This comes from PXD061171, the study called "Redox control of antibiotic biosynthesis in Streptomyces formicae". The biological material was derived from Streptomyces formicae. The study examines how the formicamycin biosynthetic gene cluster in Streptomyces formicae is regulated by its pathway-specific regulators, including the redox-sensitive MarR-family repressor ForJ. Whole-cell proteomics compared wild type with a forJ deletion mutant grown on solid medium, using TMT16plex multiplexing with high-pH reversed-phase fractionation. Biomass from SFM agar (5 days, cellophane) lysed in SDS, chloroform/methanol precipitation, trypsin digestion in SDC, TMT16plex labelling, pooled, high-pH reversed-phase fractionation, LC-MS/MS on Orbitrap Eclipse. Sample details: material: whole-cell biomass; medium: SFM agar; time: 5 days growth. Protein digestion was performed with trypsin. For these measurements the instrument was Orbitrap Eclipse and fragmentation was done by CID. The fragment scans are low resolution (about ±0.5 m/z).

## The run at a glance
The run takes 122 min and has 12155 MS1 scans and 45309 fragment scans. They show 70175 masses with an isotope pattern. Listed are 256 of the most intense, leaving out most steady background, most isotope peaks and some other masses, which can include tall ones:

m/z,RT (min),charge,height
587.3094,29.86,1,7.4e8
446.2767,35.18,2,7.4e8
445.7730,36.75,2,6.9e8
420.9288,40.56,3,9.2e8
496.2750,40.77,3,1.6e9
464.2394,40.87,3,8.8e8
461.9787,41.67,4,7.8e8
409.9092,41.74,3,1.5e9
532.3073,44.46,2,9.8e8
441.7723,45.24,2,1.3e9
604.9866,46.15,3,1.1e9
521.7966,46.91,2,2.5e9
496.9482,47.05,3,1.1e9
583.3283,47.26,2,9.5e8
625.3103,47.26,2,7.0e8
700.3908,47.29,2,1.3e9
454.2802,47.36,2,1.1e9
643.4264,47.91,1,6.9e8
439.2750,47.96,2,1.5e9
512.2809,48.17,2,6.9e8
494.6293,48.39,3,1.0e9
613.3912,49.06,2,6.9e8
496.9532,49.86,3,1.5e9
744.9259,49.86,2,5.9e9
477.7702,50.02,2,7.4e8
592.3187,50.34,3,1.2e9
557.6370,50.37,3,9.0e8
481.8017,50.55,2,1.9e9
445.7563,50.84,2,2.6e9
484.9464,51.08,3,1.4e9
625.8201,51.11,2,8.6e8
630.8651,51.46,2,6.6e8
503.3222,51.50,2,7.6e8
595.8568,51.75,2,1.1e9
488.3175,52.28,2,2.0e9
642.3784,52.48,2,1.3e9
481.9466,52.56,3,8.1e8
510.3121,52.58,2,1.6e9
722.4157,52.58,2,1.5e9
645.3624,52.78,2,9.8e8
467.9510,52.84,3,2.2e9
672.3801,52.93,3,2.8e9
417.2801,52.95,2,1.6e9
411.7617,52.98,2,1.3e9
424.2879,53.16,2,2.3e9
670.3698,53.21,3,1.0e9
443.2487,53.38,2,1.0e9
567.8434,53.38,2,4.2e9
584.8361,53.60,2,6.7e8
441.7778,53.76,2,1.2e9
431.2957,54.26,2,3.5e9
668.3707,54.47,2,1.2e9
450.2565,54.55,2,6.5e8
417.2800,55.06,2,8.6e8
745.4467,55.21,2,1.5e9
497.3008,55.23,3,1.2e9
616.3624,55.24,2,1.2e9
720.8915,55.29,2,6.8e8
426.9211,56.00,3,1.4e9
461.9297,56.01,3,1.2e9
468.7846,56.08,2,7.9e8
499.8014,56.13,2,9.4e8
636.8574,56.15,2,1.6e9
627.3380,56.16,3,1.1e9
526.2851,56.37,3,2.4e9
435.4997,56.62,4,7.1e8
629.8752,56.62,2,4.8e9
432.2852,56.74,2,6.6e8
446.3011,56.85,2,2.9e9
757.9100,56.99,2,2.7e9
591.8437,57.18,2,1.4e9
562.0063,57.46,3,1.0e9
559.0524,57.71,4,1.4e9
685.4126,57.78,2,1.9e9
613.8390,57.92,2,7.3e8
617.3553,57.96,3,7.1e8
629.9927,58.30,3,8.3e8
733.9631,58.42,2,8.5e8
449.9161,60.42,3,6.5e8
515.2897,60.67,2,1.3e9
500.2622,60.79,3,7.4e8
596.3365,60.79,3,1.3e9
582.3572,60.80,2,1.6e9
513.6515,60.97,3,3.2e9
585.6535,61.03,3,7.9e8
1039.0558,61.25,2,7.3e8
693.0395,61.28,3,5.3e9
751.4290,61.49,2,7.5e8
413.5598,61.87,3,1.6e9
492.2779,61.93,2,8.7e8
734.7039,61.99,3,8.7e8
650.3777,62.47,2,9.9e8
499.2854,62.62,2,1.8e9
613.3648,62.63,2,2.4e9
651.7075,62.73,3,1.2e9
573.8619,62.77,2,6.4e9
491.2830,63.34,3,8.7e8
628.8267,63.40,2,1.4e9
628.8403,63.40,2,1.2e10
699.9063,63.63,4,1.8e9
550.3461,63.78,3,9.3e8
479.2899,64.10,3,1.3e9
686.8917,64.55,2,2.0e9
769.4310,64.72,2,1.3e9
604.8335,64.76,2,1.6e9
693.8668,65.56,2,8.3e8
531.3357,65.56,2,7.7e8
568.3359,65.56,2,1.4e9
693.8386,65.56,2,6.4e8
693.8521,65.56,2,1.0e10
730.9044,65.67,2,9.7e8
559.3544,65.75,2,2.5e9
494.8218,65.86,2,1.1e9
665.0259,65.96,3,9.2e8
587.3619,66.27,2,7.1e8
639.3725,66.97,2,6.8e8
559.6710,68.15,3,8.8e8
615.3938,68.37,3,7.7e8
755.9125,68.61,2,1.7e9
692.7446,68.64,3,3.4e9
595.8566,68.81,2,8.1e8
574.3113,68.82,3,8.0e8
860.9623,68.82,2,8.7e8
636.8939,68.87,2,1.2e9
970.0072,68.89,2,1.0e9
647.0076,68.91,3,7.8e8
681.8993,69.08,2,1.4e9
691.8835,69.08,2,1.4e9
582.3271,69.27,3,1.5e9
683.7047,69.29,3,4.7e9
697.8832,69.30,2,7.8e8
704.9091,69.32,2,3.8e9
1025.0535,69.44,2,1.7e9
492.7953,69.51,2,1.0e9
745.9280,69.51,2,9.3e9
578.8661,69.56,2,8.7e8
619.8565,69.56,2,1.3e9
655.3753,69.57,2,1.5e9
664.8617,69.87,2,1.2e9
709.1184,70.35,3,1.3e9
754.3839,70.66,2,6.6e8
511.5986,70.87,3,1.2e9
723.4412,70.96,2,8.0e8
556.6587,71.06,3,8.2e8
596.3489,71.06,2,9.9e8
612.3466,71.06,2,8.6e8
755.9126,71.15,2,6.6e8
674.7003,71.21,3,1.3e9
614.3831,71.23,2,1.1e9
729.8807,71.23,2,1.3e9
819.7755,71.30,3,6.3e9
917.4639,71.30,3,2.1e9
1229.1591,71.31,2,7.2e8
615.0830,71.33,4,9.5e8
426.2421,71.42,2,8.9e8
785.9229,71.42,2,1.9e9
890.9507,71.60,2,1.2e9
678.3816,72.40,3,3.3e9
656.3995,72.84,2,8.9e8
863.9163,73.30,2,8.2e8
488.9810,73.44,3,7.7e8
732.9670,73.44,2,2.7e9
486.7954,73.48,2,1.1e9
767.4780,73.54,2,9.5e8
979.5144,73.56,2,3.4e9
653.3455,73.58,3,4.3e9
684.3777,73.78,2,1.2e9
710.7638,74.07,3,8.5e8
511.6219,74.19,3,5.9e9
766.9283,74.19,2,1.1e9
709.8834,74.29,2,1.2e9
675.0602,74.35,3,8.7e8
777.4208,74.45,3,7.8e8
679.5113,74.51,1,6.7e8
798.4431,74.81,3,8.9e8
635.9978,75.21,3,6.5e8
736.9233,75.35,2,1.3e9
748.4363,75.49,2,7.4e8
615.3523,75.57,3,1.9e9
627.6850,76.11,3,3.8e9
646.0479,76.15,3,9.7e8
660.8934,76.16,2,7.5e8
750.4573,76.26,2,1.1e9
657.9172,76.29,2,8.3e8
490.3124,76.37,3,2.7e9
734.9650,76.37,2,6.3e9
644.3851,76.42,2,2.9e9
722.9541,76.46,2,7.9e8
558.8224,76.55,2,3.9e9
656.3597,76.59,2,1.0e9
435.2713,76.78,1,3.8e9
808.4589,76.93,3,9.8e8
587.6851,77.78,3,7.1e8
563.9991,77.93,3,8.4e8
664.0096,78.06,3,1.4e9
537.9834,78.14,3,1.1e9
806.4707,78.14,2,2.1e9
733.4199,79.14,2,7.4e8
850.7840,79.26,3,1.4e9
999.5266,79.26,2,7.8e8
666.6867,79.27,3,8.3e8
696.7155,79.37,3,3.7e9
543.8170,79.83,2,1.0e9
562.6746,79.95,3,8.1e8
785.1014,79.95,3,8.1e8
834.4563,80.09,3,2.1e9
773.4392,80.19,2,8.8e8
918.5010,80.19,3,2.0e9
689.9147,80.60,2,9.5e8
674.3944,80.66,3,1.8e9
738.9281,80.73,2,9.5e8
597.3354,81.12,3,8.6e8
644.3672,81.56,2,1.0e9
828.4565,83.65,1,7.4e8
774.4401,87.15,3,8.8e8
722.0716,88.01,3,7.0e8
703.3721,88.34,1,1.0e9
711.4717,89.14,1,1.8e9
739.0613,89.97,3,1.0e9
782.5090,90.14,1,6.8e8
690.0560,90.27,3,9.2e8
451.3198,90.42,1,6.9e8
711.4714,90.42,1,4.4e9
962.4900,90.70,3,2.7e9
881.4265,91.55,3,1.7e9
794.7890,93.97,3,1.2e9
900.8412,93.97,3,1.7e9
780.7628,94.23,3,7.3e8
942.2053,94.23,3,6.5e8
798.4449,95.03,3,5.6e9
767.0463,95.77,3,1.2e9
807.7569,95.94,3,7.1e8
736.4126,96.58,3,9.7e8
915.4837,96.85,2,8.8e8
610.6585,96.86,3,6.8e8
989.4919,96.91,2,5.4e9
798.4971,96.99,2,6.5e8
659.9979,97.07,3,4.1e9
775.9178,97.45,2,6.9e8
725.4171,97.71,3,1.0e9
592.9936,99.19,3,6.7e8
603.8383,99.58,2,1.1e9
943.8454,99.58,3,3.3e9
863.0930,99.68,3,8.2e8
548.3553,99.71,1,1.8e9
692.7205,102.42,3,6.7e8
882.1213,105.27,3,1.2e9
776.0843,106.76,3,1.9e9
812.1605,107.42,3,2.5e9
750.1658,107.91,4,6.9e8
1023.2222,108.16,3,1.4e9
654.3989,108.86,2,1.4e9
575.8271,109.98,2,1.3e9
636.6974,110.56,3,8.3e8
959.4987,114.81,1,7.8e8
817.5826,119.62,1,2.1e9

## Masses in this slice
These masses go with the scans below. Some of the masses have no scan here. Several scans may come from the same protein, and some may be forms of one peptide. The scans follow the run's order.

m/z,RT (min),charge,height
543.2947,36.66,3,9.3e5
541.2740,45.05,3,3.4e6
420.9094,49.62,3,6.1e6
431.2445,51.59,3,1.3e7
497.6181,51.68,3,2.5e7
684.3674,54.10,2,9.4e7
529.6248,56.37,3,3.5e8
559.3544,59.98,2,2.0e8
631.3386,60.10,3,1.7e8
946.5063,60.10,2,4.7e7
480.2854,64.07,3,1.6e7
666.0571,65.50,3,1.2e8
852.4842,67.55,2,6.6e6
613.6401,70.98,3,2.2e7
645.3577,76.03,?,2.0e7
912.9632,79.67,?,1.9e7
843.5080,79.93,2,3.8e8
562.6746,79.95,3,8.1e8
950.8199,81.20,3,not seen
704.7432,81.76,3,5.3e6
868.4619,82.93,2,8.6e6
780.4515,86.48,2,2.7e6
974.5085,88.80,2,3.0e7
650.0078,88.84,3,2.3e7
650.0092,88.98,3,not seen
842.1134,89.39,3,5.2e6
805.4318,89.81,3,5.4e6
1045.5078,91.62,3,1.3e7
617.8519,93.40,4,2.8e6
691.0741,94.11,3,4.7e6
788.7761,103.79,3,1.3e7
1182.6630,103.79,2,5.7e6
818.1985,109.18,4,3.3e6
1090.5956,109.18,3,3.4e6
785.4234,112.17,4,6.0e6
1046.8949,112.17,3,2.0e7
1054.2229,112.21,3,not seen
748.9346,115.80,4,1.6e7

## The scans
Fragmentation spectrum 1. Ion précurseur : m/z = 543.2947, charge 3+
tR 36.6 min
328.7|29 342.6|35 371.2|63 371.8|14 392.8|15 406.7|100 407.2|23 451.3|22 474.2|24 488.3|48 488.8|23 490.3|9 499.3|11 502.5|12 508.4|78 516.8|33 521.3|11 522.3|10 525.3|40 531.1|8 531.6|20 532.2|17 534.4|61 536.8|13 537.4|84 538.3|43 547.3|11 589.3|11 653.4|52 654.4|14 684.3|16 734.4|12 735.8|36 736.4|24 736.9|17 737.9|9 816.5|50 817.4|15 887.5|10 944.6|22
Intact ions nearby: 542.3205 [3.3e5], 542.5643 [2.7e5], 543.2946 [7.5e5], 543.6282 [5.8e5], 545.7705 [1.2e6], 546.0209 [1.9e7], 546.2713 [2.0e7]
Fragment matches:
y1	451.3
y2	538.3
y3	653.4
y4	816.5
y5	887.5
y6	944.6
b2	490.3
b3	547.3
b4	684.3
b4^2+	342.6
b5^2+	371.2
b6^2+	406.7
b7^2+	488.3
b9^2+	589.3
b8-18^2+	536.8
parent-18^3+	537.4
y3 iso1	654.4
y4 iso1	817.4
Matches: {"[TMTpro]-GQGHGAYDSK[TMTpro]": 0.99}

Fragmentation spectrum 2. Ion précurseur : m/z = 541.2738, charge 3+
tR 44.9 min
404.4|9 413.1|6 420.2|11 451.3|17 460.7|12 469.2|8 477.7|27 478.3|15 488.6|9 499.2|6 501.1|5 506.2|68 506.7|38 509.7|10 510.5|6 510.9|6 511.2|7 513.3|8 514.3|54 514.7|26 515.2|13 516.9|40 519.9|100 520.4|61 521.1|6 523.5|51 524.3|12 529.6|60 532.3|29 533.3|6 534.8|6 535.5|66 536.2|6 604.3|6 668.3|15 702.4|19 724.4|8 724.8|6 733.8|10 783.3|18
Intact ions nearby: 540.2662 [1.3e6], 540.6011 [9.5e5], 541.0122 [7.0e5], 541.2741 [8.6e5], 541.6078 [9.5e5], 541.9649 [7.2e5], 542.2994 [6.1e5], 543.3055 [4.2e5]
Fragment matches:
y6	668.3
y7	783.3
y8^2+	460.7
b1	404.4
b2	501.1
b4	702.4
b5^2+	420.2
b6^2+	477.7
b7^2+	506.2
b11^2+	724.4
parent-18^3+	535.5
Matches: {"[TMTpro]-VPSNHDGM[Oxidation]AAFR": 0.99}

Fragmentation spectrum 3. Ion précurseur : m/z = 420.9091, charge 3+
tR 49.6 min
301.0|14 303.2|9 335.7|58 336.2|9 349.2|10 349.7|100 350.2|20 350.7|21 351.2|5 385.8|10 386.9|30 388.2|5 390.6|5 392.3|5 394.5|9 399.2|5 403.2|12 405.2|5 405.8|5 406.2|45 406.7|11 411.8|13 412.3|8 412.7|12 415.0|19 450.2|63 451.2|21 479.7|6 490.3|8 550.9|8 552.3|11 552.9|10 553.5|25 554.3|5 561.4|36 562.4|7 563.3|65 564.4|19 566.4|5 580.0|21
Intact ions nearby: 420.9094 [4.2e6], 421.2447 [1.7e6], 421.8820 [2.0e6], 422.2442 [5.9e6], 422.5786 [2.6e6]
Fragment matches:
y3	303.2
y5	563.3
b2	490.3
b3	561.4
b4^2+	349.7
b5^2+	406.2
y4 or y8^2+	450.2
b3 iso1	562.4
y5 iso1	564.4
Matches: {"[TMTpro]-GQAHLFGAR": 0.99}

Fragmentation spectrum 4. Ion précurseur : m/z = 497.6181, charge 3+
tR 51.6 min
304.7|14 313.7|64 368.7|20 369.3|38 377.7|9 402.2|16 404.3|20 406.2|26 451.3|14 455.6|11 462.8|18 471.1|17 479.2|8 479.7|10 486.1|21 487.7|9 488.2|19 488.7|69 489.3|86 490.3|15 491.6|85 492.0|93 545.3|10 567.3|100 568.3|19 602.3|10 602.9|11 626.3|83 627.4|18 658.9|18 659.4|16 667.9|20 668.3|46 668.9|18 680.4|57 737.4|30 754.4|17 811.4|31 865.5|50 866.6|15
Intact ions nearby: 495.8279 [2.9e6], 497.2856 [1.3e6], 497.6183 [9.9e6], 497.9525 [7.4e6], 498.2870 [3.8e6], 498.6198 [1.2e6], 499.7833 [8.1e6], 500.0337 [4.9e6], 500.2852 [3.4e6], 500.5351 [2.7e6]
Fragment matches:
y3	402.2
y4	489.3
y5	626.3
y5^2+	313.7
y6	754.4
y6^2+	377.7
y7	811.4
y7^2+	406.2
y8^2+	462.8
b1	404.3
b2	567.3
b3	680.4
b4	737.4
b5	865.5
b7^2+	545.3
b8^2+	602.3
b9^2+	658.9
parent-18^3+	491.6
y4 iso1	490.3
b2 iso1	568.3
y5 iso1	627.4
b5 iso1	866.6
Matches: {"[TMTpro]-VYIGQHSNLR": 0.99}

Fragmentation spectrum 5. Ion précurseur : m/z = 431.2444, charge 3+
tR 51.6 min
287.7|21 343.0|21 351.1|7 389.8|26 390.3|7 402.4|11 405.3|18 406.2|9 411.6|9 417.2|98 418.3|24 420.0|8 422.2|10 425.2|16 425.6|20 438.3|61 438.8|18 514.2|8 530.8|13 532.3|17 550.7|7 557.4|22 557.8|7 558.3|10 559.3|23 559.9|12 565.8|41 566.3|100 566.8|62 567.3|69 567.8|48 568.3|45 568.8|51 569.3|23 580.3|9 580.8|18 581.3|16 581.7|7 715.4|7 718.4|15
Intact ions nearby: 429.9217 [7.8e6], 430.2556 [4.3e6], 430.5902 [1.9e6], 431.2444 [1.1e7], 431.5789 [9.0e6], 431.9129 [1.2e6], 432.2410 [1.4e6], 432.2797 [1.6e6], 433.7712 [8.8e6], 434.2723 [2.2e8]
Fragment matches: no assignments
Matches: none found

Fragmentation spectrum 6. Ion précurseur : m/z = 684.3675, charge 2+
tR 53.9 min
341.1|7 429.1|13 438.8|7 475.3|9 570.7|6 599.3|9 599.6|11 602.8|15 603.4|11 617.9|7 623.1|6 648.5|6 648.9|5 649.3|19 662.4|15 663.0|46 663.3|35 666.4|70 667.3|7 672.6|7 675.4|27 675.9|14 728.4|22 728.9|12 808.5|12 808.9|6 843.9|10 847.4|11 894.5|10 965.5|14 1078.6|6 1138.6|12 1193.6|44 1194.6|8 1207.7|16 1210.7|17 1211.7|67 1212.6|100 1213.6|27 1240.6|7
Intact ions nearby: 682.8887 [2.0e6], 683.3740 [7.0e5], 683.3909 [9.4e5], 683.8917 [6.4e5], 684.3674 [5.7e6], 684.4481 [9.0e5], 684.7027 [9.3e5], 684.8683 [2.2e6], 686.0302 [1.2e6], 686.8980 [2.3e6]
Fragment matches:
y8^2+	475.3
b6	894.5
b7	965.5
b8	1078.6
b9	1193.6
b4-18	662.4
parent-18^2+	675.4
b9 iso1	1194.6
Matches: {"[TMTpro]-GGC[Carbamidomethyl]TTLALDR": 0.90}

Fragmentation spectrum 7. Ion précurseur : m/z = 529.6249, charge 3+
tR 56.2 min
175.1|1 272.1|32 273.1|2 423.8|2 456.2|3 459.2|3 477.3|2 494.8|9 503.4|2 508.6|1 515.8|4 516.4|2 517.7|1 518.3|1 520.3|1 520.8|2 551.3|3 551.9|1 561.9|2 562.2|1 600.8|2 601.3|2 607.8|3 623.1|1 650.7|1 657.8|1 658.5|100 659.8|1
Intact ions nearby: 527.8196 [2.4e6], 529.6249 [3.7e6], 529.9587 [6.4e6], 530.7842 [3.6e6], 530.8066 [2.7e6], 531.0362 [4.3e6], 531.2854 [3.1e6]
Fragment matches:
y2	272.1
b4^2+	423.8
b5^2+	459.2
b6^2+	515.8
b7^2+	551.3
b8^2+	600.8
b9^2+	658.5
Matches: {"[TMTpro]-FQHEAIAVDPR": 0.99}

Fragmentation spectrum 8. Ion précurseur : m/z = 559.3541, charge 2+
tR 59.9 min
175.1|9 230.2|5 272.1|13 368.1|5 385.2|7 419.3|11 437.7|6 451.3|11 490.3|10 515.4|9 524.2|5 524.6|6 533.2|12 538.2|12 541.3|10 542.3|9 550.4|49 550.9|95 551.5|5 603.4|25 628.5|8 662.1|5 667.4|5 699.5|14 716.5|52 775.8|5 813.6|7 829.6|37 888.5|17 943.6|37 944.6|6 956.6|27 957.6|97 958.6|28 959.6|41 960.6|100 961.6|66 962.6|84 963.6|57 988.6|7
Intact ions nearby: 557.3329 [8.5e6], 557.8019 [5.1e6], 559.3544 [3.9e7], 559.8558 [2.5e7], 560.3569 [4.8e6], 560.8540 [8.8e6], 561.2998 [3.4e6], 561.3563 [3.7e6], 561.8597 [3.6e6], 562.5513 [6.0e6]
Fragment matches:
y1	175.1
y4	515.4
y5	628.5
y6	699.5
b1	419.3
b2	490.3
b3	603.4
b4	716.5
b5	829.6
b6	943.6
y2-17	272.1
y3-17	385.2
parent-18^2+	550.4
b6 iso1	944.6
Matches: {"[TMTpro]-NALLINR": 0.99}

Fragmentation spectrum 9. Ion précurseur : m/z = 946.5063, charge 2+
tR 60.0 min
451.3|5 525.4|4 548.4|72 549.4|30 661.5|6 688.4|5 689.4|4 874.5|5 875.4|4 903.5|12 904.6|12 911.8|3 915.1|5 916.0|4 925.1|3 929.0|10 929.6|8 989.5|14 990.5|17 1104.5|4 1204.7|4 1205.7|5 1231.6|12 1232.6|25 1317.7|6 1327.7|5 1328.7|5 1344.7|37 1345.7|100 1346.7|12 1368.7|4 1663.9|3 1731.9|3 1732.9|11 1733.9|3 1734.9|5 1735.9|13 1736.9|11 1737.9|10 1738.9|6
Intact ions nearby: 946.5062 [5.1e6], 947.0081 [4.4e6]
Fragment matches:
y1	451.3
y2	548.4
y3	661.5
y5	903.5
y8	1204.7
b2	525.4
b3	688.4
b5	874.5
b6	989.5
b8	1231.6
b9	1344.7
b9-17	1327.7
y2 iso1	549.4
b9-17 iso1	1328.7
Matches: {"[TMTpro]-GYYGEDNQIPK[TMTpro]": 0.99}

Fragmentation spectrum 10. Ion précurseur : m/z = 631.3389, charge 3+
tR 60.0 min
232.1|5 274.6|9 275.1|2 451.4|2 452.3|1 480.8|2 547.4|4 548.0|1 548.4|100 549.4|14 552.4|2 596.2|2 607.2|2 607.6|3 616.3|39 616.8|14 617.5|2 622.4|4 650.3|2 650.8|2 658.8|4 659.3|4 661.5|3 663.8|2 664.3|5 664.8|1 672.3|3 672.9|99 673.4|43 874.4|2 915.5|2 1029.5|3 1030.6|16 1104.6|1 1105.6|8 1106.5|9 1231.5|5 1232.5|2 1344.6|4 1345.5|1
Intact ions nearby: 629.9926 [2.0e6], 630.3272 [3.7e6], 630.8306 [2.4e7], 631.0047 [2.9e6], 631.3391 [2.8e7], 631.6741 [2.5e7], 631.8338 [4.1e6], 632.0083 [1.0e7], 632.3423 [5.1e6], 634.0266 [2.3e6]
Same neutral mass as scan 9, at another charge and at about the same time. Recurring here: scan 9's b5, b8, b9, y1, y2 and y3.
Fragment matches:
y1	451.4
y2	548.4
y2^2+	274.6
y3	661.5
b5	874.4
b8	1231.5
b8^2+	616.3
b9	1344.6
b9^2+	672.9
b9-18^2+	663.8
y2 iso1	549.4
b8 iso1	1232.5
b9 iso1	1345.5
Matches: {"[TMTpro]-GYYGEDNQIPK[TMTpro]": 0.99}

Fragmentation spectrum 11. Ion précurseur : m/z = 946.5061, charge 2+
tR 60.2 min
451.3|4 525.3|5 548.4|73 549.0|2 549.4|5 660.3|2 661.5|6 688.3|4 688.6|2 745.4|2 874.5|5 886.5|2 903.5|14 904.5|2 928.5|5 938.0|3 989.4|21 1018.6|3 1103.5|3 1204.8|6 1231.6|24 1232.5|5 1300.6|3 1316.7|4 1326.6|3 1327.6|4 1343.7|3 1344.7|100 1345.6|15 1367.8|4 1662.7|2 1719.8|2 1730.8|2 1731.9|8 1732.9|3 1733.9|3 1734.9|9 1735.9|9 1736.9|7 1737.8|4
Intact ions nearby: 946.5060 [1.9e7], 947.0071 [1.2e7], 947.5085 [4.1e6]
The same precursor as scan 9 and at about the same time. The peaks in common include that scan's b6, b8, b9, y1, y2, y3, y5 and y8.
Fragment matches:
y1	451.3
y2	548.4
y3	661.5
y5	903.5
y6	1018.6
y8	1204.8
y9	1367.8
b2	525.3
b3	688.3
b4	745.4
b5	874.5
b6	989.4
b7	1103.5
b8	1231.6
b9	1344.7
y5-17	886.5
b9-18	1326.6
b9-17	1327.6
a3	660.3
a9	1316.7
y5 iso1	904.5
b8 iso1	1232.5
b9 iso1	1345.6
Matches: {"[TMTpro]-GYYGEDNQIPK[TMTpro]": 0.99}

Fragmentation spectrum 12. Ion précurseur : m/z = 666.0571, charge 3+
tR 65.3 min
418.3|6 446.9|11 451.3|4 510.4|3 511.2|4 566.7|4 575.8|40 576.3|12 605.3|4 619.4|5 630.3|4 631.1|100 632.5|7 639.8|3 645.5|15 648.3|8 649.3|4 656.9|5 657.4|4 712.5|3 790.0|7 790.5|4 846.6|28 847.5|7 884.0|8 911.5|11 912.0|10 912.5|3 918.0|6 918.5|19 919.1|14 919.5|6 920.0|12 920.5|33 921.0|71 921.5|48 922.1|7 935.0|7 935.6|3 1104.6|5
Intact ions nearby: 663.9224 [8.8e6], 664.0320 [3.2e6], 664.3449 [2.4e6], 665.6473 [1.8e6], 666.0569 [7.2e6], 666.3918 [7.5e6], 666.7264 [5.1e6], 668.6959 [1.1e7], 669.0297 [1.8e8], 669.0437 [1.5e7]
Fragment matches:
y5^2+	446.9
y6^2+	511.2
y7^2+	575.8
y11^2+	790.0
b3	632.5
b5	846.6
b7	1104.6
b11^2+	911.5
b5 iso1	847.5
Matches: {"[TMTpro]-ITIVDEEGK[TMTpro]VER": 0.99}

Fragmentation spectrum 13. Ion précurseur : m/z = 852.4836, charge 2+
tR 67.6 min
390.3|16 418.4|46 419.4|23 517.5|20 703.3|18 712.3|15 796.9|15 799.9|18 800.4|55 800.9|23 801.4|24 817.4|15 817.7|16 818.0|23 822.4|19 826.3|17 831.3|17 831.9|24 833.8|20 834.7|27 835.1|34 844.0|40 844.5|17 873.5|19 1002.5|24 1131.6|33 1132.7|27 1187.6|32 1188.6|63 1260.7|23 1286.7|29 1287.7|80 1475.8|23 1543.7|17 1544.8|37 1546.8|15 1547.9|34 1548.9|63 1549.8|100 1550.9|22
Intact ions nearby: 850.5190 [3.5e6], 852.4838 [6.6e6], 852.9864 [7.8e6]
Fragment matches:
y11	1187.6
y12	1286.7
b1	418.4
b2	517.5
b4	703.3
b8	1131.6
a1	390.3
b8 iso1	1132.7
Matches: {"[TMTpro]-LVGEESIVQGNVR": 0.45}

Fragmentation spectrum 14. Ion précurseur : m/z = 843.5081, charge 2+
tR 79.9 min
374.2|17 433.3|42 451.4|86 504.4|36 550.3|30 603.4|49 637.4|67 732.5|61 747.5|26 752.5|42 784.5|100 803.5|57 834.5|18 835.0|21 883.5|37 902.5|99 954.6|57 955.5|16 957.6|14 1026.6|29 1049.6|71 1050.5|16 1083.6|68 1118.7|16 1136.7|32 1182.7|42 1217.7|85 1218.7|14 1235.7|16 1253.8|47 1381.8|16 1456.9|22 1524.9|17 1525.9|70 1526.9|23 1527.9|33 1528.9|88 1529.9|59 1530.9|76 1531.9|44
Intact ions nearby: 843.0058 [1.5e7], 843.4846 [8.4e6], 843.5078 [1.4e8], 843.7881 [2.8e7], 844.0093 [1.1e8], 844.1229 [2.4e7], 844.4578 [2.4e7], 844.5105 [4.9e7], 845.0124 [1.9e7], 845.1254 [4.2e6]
Fragment matches:
y1	451.4
y2	550.3
y3	637.4
y4	784.5
y5	883.5
y6	954.6
y7	1083.6
y8	1182.7
y9	1253.8
b1	433.3
b2	504.4
b3	603.4
b4	732.5
b5	803.5
b6	902.5
b7	1049.6
b8	1136.7
b9	1235.7
b8-18	1118.7
b9-18	1217.7
parent-18^2+	834.5
y6 iso1	955.5
b7 iso1	1050.5
Matches: {"[TMTpro]-QAVEAVFSVK[TMTpro]": 0.99}

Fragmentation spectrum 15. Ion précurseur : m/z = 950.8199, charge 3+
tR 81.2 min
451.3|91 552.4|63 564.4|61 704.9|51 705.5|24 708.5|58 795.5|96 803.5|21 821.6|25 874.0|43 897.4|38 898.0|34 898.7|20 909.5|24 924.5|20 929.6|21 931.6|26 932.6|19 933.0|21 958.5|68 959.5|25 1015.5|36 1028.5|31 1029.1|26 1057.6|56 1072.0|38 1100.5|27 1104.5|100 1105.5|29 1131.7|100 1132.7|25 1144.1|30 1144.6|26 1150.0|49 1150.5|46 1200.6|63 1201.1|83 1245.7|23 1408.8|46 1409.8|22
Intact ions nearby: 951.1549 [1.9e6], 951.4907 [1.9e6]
Fragment matches:
y1	451.3
y2	552.4
y4	708.5
y5	821.6
y15^2+	874.0
y16^2+	909.5
b10	1104.5
b20^2+	1015.5
b21^2+	1072.0
b22^2+	1100.5
b23^2+	1150.0
b24^2+	1200.6
y5-18	803.5
b10 iso1	1105.5
Matches: {"[TMTpro]-GEDNAGGAGAPGADDAWGGVLGVTK[TMTpro]": 0.90}

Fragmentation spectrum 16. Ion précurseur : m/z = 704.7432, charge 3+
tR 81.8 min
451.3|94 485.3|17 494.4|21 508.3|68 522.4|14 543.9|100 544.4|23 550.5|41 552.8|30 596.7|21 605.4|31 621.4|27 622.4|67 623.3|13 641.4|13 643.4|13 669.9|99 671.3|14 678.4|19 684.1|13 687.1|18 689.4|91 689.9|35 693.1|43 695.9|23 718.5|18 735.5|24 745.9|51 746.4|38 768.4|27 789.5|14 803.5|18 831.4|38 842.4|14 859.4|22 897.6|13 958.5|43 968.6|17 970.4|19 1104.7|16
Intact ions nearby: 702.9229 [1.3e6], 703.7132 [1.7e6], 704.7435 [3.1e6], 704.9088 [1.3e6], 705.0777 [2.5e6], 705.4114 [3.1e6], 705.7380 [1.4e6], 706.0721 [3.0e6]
Fragment matches:
y1	451.3
y2	508.3
y3	622.4
y4	735.5
b6	803.5
b9	1104.7
b9^2+	552.8
b12^2+	689.4
b13^2+	745.9
b15^2+	831.4
y4-17	718.5
y5-17	789.5
b8-18^2+	494.4
b9-18^2+	543.9
y3 iso1	623.3
Matches: {"[TMTpro]-AAGVSITTVSDALNGK[TMTpro]": 0.90}

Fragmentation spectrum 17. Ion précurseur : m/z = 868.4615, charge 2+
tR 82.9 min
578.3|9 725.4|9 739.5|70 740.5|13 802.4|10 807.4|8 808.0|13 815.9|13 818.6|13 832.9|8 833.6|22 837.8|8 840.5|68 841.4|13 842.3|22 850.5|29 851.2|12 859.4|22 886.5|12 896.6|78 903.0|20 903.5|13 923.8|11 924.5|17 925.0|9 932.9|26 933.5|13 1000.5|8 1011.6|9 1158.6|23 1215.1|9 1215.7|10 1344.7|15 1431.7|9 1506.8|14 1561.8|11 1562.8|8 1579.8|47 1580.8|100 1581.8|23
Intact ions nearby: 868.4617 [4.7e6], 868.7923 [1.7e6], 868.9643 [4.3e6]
Fragment matches:
y8	896.6
y9	1011.6
y10	1158.6
y12	1344.7
b3	578.3
b4	725.4
b5	840.5
b12	1561.8
parent-18^2+	859.4
b5 iso1	841.4
b12 iso1	1562.8
Matches: {"[TMTpro]-SSVFDSYTGSLLR": 0.80}

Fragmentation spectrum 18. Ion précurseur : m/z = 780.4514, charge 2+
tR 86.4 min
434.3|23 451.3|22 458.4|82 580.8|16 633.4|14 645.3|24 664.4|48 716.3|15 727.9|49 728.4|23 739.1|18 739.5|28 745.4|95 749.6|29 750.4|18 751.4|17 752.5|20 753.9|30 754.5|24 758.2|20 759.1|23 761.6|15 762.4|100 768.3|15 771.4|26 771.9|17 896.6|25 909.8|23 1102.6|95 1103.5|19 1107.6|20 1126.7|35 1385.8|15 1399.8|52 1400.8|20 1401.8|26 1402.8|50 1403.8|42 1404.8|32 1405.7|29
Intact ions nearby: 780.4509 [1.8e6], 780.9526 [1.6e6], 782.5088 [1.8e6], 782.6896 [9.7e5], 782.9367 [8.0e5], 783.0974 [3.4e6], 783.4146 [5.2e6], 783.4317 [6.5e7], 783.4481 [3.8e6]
Fragment matches:
y4	458.4
y8	896.6
y10	1126.7
b1	434.3
b3	664.4
b7	1102.6
b10	1385.8
a4	749.6
parent-18^2+	771.4
b7 iso1	1103.5
Matches: {"[TMTpro]-ETELPLDVLAR": 0.90}

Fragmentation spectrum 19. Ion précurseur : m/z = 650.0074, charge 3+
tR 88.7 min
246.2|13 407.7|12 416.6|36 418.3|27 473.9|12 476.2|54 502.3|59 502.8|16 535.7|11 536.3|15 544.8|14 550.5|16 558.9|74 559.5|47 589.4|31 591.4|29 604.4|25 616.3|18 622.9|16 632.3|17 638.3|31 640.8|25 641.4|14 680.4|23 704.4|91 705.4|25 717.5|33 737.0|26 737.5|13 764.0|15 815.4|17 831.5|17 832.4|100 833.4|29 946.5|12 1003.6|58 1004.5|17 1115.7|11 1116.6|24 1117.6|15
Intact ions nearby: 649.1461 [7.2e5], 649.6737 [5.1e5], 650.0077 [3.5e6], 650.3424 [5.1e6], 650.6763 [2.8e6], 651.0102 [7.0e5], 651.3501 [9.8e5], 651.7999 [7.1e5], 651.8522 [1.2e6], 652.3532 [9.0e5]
Fragment matches:
y2	246.2
y4	476.2
y5	589.4
y6	704.4
y7	832.4
y7^2+	416.6
y10^2+	559.5
y11^2+	616.3
b1	418.3
b2	604.4
b3	717.5
b4	831.5
b5	946.5
b6	1003.6
b7	1116.6
b7^2+	558.9
b8^2+	622.9
b9^2+	680.4
b10^2+	737.0
y7-17	815.4
y7-18^2+	407.7
y6 iso1	705.4
y7 iso1	833.4
b6 iso1	1004.5
Matches: {"[TMTpro]-IWLNDGLQDIDDAR": 0.99}

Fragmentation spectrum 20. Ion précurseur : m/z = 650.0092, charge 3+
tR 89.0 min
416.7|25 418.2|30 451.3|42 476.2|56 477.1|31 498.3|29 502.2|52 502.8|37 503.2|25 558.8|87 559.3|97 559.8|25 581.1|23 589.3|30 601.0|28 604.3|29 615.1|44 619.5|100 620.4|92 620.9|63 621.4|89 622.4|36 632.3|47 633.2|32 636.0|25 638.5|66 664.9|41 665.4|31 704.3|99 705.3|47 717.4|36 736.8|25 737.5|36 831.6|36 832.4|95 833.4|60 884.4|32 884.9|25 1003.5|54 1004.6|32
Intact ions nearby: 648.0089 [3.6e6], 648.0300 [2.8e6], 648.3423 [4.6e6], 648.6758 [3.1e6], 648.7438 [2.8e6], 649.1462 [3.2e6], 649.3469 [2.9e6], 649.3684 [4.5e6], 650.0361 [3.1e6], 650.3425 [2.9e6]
Same precursor as scan 19 and at about the same time. Shared peaks include scan 19's b7^2+, b10^2+, y4, y5, y6, y7, y7^2+ and y10^2+.
Fragment matches:
y4	476.2
y5	589.3
y6	704.3
y7	832.4
y7^2+	416.7
y10^2+	559.3
b1	418.2
b2	604.3
b3	717.4
b4	831.6
b6	1003.5
b7^2+	558.8
b10^2+	736.8
y6 iso1	705.3
y7 iso1	833.4
b6 iso1	1004.6
Matches: {"[TMTpro]-IWLNDGLQDIDDAR": 0.99}

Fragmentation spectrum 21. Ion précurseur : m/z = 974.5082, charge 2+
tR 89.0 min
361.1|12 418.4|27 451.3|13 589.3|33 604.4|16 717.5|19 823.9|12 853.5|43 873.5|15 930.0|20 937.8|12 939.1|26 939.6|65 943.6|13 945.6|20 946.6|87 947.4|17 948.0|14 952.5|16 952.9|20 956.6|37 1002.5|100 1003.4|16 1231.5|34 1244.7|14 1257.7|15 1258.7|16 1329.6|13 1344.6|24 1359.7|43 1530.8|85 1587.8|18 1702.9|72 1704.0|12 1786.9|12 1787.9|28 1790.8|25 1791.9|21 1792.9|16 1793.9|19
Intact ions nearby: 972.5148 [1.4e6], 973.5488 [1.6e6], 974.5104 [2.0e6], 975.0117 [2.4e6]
The same neutral mass as scan 19, in a different charge state and at about the same time. The peaks in common include scan 19's b1, b2, b3, b5 and y5.
Fragment matches:
y3	361.1
y5	589.3
y8	945.6
y9	1002.5
y11	1231.5
y12	1344.6
y13	1530.8
b1	418.4
b2	604.4
b3	717.5
b5	946.6
b8	1244.7
b9	1359.7
b11	1587.8
b12	1702.9
b5 iso1	947.4
y9 iso1	1003.4
b12 iso1	1704.0
Matches: {"[TMTpro]-IWLNDGLQDIDDAR": 0.99}

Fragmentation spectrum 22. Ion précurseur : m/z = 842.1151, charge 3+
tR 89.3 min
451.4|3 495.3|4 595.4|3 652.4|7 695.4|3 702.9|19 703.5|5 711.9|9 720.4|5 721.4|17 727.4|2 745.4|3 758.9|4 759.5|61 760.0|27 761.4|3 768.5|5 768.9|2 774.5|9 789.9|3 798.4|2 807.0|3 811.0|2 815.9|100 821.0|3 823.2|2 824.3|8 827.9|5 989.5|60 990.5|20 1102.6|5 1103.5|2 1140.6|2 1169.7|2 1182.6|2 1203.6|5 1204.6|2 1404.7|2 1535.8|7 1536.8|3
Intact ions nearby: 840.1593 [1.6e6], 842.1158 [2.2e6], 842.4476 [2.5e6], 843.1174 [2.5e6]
Fragment matches:
y7	745.4
y9	989.5
y9^2+	495.3
y10	1102.6
y11	1203.6
y15^2+	827.9
b5	774.5
b11^2+	711.9
b12	1535.8
b12^2+	768.5
b9-18	1140.6
b10-18^2+	652.4
b11-18	1404.7
b11-18^2+	702.9
b12-18^2+	759.5
y9 iso1	990.5
y10 iso1	1103.5
y11 iso1	1204.6
b12 iso1	1536.8
Matches: {"[TMTpro]-VVGDVPAESYTIPFGEADVVR": 0.90}

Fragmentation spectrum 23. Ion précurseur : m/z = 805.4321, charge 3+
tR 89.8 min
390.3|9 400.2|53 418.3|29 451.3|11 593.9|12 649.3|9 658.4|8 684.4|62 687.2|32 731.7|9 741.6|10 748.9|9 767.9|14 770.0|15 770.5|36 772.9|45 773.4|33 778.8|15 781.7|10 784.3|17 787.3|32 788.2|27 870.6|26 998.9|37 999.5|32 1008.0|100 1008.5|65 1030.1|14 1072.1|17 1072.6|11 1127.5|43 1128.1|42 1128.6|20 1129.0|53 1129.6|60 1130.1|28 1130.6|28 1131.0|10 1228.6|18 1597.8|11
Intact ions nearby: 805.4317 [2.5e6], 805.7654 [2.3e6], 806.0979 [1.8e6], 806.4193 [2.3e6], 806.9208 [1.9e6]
Fragment matches:
y4	400.2
y11	1228.6
y13^2+	772.9
y17^2+	998.9
b1	418.3
b4	741.6
b5	870.6
b7^2+	593.9
b14^2+	1008.0
b16^2+	1072.1
a1	390.3
Matches: {"[TMTpro]-LPLLEC[Carbamidomethyl]RPLTEWSDGAPR": 0.90}

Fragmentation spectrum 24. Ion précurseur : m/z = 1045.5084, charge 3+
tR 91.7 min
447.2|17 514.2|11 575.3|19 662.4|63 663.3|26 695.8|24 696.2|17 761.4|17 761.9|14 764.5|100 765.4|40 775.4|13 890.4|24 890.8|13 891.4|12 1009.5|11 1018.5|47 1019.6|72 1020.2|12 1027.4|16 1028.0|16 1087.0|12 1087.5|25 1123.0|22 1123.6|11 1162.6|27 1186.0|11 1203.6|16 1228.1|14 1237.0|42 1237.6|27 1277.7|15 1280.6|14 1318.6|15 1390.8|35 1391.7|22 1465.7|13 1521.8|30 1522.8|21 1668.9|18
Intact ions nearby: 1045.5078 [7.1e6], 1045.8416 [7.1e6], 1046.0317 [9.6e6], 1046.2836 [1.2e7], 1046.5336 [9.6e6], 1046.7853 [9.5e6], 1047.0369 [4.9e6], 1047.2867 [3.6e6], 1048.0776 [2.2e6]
Fragment matches:
y4	447.2
y5	575.3
y6	662.4
y7	775.4
y8	890.4
y10	1018.5
y12	1203.6
y13	1318.6
y14	1465.7
y22^2+	1186.0
b5	764.5
b9	1162.6
b10	1277.7
b11	1390.8
b12	1521.8
b13	1668.9
b18^2+	1087.5
b19^2+	1123.0
b21^2+	1237.0
b22^2+	1280.6
y6 iso1	663.3
b5 iso1	765.4
b11 iso1	1391.7
b12 iso1	1522.8
Matches: {"[TMTpro]-TTTGVPDSVDIMFFDGQGADLSQGSQR isolated at M+1": 0.99}

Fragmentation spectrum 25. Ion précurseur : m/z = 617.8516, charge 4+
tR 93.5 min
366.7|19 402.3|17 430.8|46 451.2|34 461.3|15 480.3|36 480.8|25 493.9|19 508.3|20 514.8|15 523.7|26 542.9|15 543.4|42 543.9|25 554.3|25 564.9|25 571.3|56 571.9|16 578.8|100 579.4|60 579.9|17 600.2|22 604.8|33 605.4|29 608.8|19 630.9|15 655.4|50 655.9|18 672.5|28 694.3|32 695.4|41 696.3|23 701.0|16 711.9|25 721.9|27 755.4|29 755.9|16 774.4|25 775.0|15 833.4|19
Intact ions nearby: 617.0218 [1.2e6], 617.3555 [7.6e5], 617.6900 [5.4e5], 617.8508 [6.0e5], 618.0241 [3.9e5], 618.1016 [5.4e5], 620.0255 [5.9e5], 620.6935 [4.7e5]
Fragment matches:
y1	451.2
y2	508.3
y10^2+	655.4
y11^2+	711.9
y12^2+	755.4
y14^2+	833.4
b11^2+	630.9
b14^2+	774.4
b10-18^2+	571.3
Matches: {"[TMTpro]-DVAAAAGVSITTVSDALNGK[TMTpro]": 0.90}

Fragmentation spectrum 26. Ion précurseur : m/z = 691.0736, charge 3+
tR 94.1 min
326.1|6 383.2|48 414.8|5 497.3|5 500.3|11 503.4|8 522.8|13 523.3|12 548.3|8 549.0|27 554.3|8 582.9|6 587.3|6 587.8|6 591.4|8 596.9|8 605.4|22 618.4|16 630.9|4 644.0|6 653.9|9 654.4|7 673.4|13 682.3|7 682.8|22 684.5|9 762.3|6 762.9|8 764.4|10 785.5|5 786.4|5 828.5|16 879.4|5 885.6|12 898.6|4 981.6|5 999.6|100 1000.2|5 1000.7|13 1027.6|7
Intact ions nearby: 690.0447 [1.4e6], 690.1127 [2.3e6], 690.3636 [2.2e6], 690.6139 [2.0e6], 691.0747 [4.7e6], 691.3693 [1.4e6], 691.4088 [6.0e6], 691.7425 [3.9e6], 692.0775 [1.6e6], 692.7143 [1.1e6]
Fragment matches:
y6	684.5
y7	785.5
y8	898.6
y9	1027.6
b3	548.3
b4	605.4
b8^2+	522.8
b10^2+	644.0
Matches: {"[TMTpro]-GVSGILNVEITPELAVR": 0.90}

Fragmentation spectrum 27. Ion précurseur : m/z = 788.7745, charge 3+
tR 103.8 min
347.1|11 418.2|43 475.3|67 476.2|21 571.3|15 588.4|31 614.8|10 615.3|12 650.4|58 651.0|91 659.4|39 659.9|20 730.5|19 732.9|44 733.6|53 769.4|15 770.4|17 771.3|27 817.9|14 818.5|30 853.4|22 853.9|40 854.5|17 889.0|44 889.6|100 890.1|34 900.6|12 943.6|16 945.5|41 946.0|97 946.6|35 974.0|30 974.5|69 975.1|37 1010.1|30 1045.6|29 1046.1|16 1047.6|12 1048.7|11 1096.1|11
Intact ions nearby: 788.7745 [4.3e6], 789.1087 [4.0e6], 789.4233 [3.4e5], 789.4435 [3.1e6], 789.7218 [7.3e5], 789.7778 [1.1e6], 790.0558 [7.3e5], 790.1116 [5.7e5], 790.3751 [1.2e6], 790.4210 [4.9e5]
Fragment matches:
y3	347.1
y4	418.2
y5	475.3
y6	588.4
y7	659.4
y8	730.5
y10	900.6
y11	1047.6
b6	943.6
b11^2+	732.9
b13^2+	817.9
b14^2+	853.9
b15^2+	889.0
b16^2+	945.5
b17^2+	974.5
b19^2+	1045.6
b20^2+	1096.1
y6-17	571.3
y9-18	769.4
y9-17	770.4
b10-18^2+	650.4
y5 iso1	476.2
Matches: {"[TMTpro]-VLDTPISESAFIGAAIGAATR": 0.99}

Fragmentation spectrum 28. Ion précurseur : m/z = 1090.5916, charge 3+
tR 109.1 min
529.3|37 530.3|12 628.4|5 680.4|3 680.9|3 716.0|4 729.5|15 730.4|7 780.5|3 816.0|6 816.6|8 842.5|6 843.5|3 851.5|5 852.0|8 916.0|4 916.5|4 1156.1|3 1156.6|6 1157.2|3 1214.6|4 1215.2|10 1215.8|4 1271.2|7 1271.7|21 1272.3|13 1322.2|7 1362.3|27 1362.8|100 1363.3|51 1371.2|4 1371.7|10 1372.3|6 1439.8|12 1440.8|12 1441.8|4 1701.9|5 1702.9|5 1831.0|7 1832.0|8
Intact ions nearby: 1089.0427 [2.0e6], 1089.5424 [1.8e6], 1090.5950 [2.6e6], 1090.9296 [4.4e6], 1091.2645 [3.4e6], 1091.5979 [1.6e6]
Fragment matches:
y4	529.3
y5	628.4
y6	729.5
y7	842.5
y12	1271.7
y14	1439.8
b12^2+	716.0
b13^2+	780.5
b14^2+	816.0
b15	1701.9
b15^2+	851.5
b16	1831.0
b16^2+	916.5
b23^2+	1214.6
b24^2+	1271.2
b26^2+	1371.7
b22-18^2+	1156.1
b26-18^2+	1362.3
y4 iso1	530.3
y6 iso1	730.4
y7 iso1	843.5
y14 iso1	1440.8
b15 iso1	1702.9
b16 iso1	1832.0
Matches: {"[TMTpro]-GDQGTTLVVALAEAAEPAASTAVITVPWAR": 0.60}

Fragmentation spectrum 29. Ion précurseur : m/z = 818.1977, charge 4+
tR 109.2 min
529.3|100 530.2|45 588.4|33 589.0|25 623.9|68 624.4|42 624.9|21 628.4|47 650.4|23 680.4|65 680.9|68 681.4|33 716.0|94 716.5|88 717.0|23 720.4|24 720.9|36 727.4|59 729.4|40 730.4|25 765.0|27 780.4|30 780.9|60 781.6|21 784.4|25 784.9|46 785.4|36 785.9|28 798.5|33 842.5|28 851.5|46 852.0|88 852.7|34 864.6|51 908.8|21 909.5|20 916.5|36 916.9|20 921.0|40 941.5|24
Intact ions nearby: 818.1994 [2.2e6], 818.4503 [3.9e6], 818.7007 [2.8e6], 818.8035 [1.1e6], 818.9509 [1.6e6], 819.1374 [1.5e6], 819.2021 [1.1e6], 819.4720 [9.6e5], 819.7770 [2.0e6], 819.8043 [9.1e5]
Fragment matches:
y4	529.3
y5	628.4
y6	729.4
y7	842.5
y8	941.5
y14^2+	720.4
y15^2+	784.9
y18^2+	921.0
b6	864.6
b15^2+	852.0
y4 iso1	530.2
y6 iso1	730.4
Matches: {"[TMTpro]-GDQGTTLVVALAEAAEPAASTAVITVPWAR": 0.90}

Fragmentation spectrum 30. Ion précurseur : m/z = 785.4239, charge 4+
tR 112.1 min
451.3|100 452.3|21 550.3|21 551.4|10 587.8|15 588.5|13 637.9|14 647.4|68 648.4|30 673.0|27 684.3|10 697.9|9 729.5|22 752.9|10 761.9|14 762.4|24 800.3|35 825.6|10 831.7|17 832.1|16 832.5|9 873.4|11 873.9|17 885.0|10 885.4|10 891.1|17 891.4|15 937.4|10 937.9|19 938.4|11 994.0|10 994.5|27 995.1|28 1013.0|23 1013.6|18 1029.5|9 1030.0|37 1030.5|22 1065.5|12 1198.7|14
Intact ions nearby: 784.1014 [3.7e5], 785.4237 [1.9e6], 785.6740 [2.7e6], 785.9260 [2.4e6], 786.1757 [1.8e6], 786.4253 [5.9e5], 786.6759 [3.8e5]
Fragment matches:
y1	451.3
y2	550.3
y12^2+	761.9
b4	647.4
b14^2+	873.9
b16^2+	937.9
b17^2+	994.0
b18^2+	1030.0
b19^2+	1065.5
y5-18	891.4
b7-18	938.4
b13-18^2+	800.3
y1 iso1	452.3
y2 iso1	551.4
b4 iso1	648.4
Matches: {"[TMTpro]-DGGLPPDFAVETLEGALAATEETVK[TMTpro]": 0.60}

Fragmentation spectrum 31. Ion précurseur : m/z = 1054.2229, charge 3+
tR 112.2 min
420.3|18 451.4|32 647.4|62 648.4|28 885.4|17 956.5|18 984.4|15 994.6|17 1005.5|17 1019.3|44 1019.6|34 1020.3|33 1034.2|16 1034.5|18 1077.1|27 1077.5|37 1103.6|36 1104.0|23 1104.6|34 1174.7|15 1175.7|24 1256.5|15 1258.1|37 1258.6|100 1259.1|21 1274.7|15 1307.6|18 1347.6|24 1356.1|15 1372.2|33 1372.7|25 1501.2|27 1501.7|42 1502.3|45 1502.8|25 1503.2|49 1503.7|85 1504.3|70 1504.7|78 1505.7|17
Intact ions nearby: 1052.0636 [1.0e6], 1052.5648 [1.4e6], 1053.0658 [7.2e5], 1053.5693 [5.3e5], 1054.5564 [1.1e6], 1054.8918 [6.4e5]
Fragment matches:
y1	451.4
y21^2+	1258.1
b1	420.3
b4	647.4
b7	956.5
b12	1503.7
b24^2+	1356.1
y7 or b8	1103.6
y8 or b9	1174.7
b4 iso1	648.4
Matches: {"[TMTpro]-DGGLPPDFAVETLEGALAATEETVK[TMTpro] with a sodium ion in place of a proton (+21.982 Da); the site is not settled": 0.40}

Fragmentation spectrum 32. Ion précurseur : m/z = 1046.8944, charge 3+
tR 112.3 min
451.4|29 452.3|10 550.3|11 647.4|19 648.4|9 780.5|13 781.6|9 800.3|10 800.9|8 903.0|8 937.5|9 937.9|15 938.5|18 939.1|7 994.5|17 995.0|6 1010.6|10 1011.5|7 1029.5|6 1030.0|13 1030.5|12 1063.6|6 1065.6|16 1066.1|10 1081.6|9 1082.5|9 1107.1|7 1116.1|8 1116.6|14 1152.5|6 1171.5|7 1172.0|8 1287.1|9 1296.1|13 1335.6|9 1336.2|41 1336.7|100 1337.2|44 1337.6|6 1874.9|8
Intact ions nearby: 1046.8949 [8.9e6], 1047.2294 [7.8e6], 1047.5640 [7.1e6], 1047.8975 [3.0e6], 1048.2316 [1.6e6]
Fragment matches:
y1	451.4
y2	550.3
y4	780.5
y6	1010.6
y7	1081.6
y8	1152.5
y10	1336.7
b4	647.4
b16^2+	937.9
b17^2+	994.5
b18^2+	1030.0
b20^2+	1116.1
y7-18	1063.6
b7-18	938.5
b24-18^2+	1336.2
y1 iso1	452.3
b4 iso1	648.4
y6 iso1	1011.5
Matches: {"[TMTpro]-DGGLPPDFAVETLEGALAATEETVK[TMTpro]": 0.90}

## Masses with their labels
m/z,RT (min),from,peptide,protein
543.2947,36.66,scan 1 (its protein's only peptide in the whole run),[TMTpro]-GQGHGAYDSK[TMTpro],Peptidase S33 tripeptidyl aminopeptidase-like C-terminal domain-containing protein (A0A291QET1) (rests on one peptide)
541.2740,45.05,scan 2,[TMTpro]-VPSNHDGM[Oxidation]AAFR,Secreted protein (A0A291QI61)
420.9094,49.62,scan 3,[TMTpro]-GQAHLFGAR,Mannose-1-phosphate guanylyltransferase / Phosphomannomutase (A0A291Q3S1)
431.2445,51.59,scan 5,unlabelled,-
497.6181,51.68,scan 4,[TMTpro]-VYIGQHSNLR,Mannose-1-phosphate guanylyltransferase / Phosphomannomutase (A0A291Q3S1)
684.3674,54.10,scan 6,[TMTpro]-GGC[Carbamidomethyl]TTLALDR,Secreted protein (A0A291QI61)
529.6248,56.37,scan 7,[TMTpro]-FQHEAIAVDPR,Secreted protein (A0A291QI61)
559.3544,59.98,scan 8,[TMTpro]-NALLINR,Guanine deaminase (A0A291QJA6)
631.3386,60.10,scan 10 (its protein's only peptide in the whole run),[TMTpro]-GYYGEDNQIPK[TMTpro],Cytochrome bc1 complex cytochrome b subunit (A0A291Q5Z4) (rests on one peptide)
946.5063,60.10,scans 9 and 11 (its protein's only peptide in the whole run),[TMTpro]-GYYGEDNQIPK[TMTpro],Cytochrome bc1 complex cytochrome b subunit (A0A291Q5Z4) (rests on one peptide)
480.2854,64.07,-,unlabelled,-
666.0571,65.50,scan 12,[TMTpro]-ITIVDEEGK[TMTpro]VER,Mannose-1-phosphate guanylyltransferase / Phosphomannomutase (A0A291Q3S1)
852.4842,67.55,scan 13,[TMTpro]-LVGEESIVQGNVR (only a guess),"Mannose-1-phosphate guanylyltransferase / Phosphomannomutase (A0A291Q3S1), if the peptide is right"
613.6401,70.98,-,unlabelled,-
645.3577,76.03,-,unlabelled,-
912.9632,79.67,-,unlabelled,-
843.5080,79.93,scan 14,[TMTpro]-QAVEAVFSVK[TMTpro],rplW
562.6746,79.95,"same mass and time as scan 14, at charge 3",[TMTpro]-QAVEAVFSVK[TMTpro],rplW
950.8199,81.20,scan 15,[TMTpro]-GEDNAGGAGAPGADDAWGGVLGVTK[TMTpro],Acetoin dehydrogenase E1 component beta-subunit (A0A291Q603)
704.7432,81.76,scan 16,[TMTpro]-AAGVSITTVSDALNGK[TMTpro],LacI family DNA-binding transcriptional regulator (A0ABY3WU63)
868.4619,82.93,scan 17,[TMTpro]-SSVFDSYTGSLLR (uncertain),"Mannose-1-phosphate guanylyltransferase / Phosphomannomutase (A0A291Q3S1), if the peptide is right"
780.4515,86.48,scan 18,[TMTpro]-ETELPLDVLAR,aminodeoxychorismate lyase (A0A291Q3R9)
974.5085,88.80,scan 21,[TMTpro]-IWLNDGLQDIDDAR,aminodeoxychorismate lyase (A0A291Q3R9)
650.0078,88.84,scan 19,[TMTpro]-IWLNDGLQDIDDAR,aminodeoxychorismate lyase (A0A291Q3R9)
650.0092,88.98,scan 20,[TMTpro]-IWLNDGLQDIDDAR,aminodeoxychorismate lyase (A0A291Q3R9)
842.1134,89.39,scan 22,[TMTpro]-VVGDVPAESYTIPFGEADVVR,Acetoin dehydrogenase E1 component beta-subunit (A0A291Q603)
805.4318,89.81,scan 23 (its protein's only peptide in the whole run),[TMTpro]-LPLLEC[Carbamidomethyl]RPLTEWSDGAPR,DNA polymerase III epsilon subunit (A0A291Q582) (rests on one peptide)
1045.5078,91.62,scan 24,[TMTpro]-TTTGVPDSVDIMFFDGQGADLSQGSQR isolated at M+1,Mannose-1-phosphate guanylyltransferase / Phosphomannomutase (A0A291Q3S1)
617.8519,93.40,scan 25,[TMTpro]-DVAAAAGVSITTVSDALNGK[TMTpro],LacI family DNA-binding transcriptional regulator (A0ABY3WU63)
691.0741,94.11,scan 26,[TMTpro]-GVSGILNVEITPELAVR,Mannose-1-phosphate guanylyltransferase / Phosphomannomutase (A0A291Q3S1)
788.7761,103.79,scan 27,[TMTpro]-VLDTPISESAFIGAAIGAATR,Acetoin dehydrogenase E1 component beta-subunit (A0A291Q603)
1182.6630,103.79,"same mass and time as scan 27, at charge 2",[TMTpro]-VLDTPISESAFIGAAIGAATR,Acetoin dehydrogenase E1 component beta-subunit (A0A291Q603)
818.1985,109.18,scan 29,[TMTpro]-GDQGTTLVVALAEAAEPAASTAVITVPWAR,aminodeoxychorismate lyase (A0A291Q3R9)
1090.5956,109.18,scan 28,[TMTpro]-GDQGTTLVVALAEAAEPAASTAVITVPWAR (uncertain),"aminodeoxychorismate lyase (A0A291Q3R9), if the peptide is right"
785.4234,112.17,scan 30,[TMTpro]-DGGLPPDFAVETLEGALAATEETVK[TMTpro] (uncertain),"Guanine deaminase (A0A291QJA6), if the peptide is right"
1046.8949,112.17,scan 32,[TMTpro]-DGGLPPDFAVETLEGALAATEETVK[TMTpro],Guanine deaminase (A0A291QJA6)
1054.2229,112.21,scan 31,"[TMTpro]-DGGLPPDFAVETLEGALAATEETVK[TMTpro] plus a sodium ion in place of a proton (+21.982 Da), site not determined (only a guess)","Guanine deaminase (A0A291QJA6), if the peptide is right"
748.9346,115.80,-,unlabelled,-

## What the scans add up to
- Scans 2, 6 and 7: 3 peptides of Secreted protein (KY5_6254c, A0A291QI61). These scans cover residues 77-88, 124-133 and 205-215 of its 453 residues.
- Scans 3, 4, 12, 24 and 26: 5 peptides of Mannose-1-phosphate guanylyltransferase / Phosphomannomutase (KY5_1117c, A0A291Q3S1). These scans cover residues 143-154, 309-318, 380-405 and 475-501 of its 831 residues. Scans 13 and 17 may belong here too.
- Scans 8 and 32: 2 peptides of Guanine deaminase (KY5_6546, A0A291QJA6). These scans cover residues 177-201 and 350-356 of its 469 residues. Scans 30 and 31 may belong here too.
- Scans 15, 22 and 27: 3 peptides of Acetoin dehydrogenase E1 component beta-subunit (KY5_1918c, A0A291Q603). These scans cover residues 29-53, 63-83 and 189-209 of its 337 residues.
- Scans 16 and 25: 2 peptides of LacI family DNA-binding transcriptional regulator (J4032_36325, A0ABY3WU63). These scans cover residues 28-47 of its 370 residues.
- Scans 18, 19, 20, 21 and 29: 3 peptides of aminodeoxychorismate lyase (KY5_1331c, A0A291Q3R9). These scans cover residues 3-16, 102-131 and 214-224 of its 273 residues. Scan 28 may belong here too.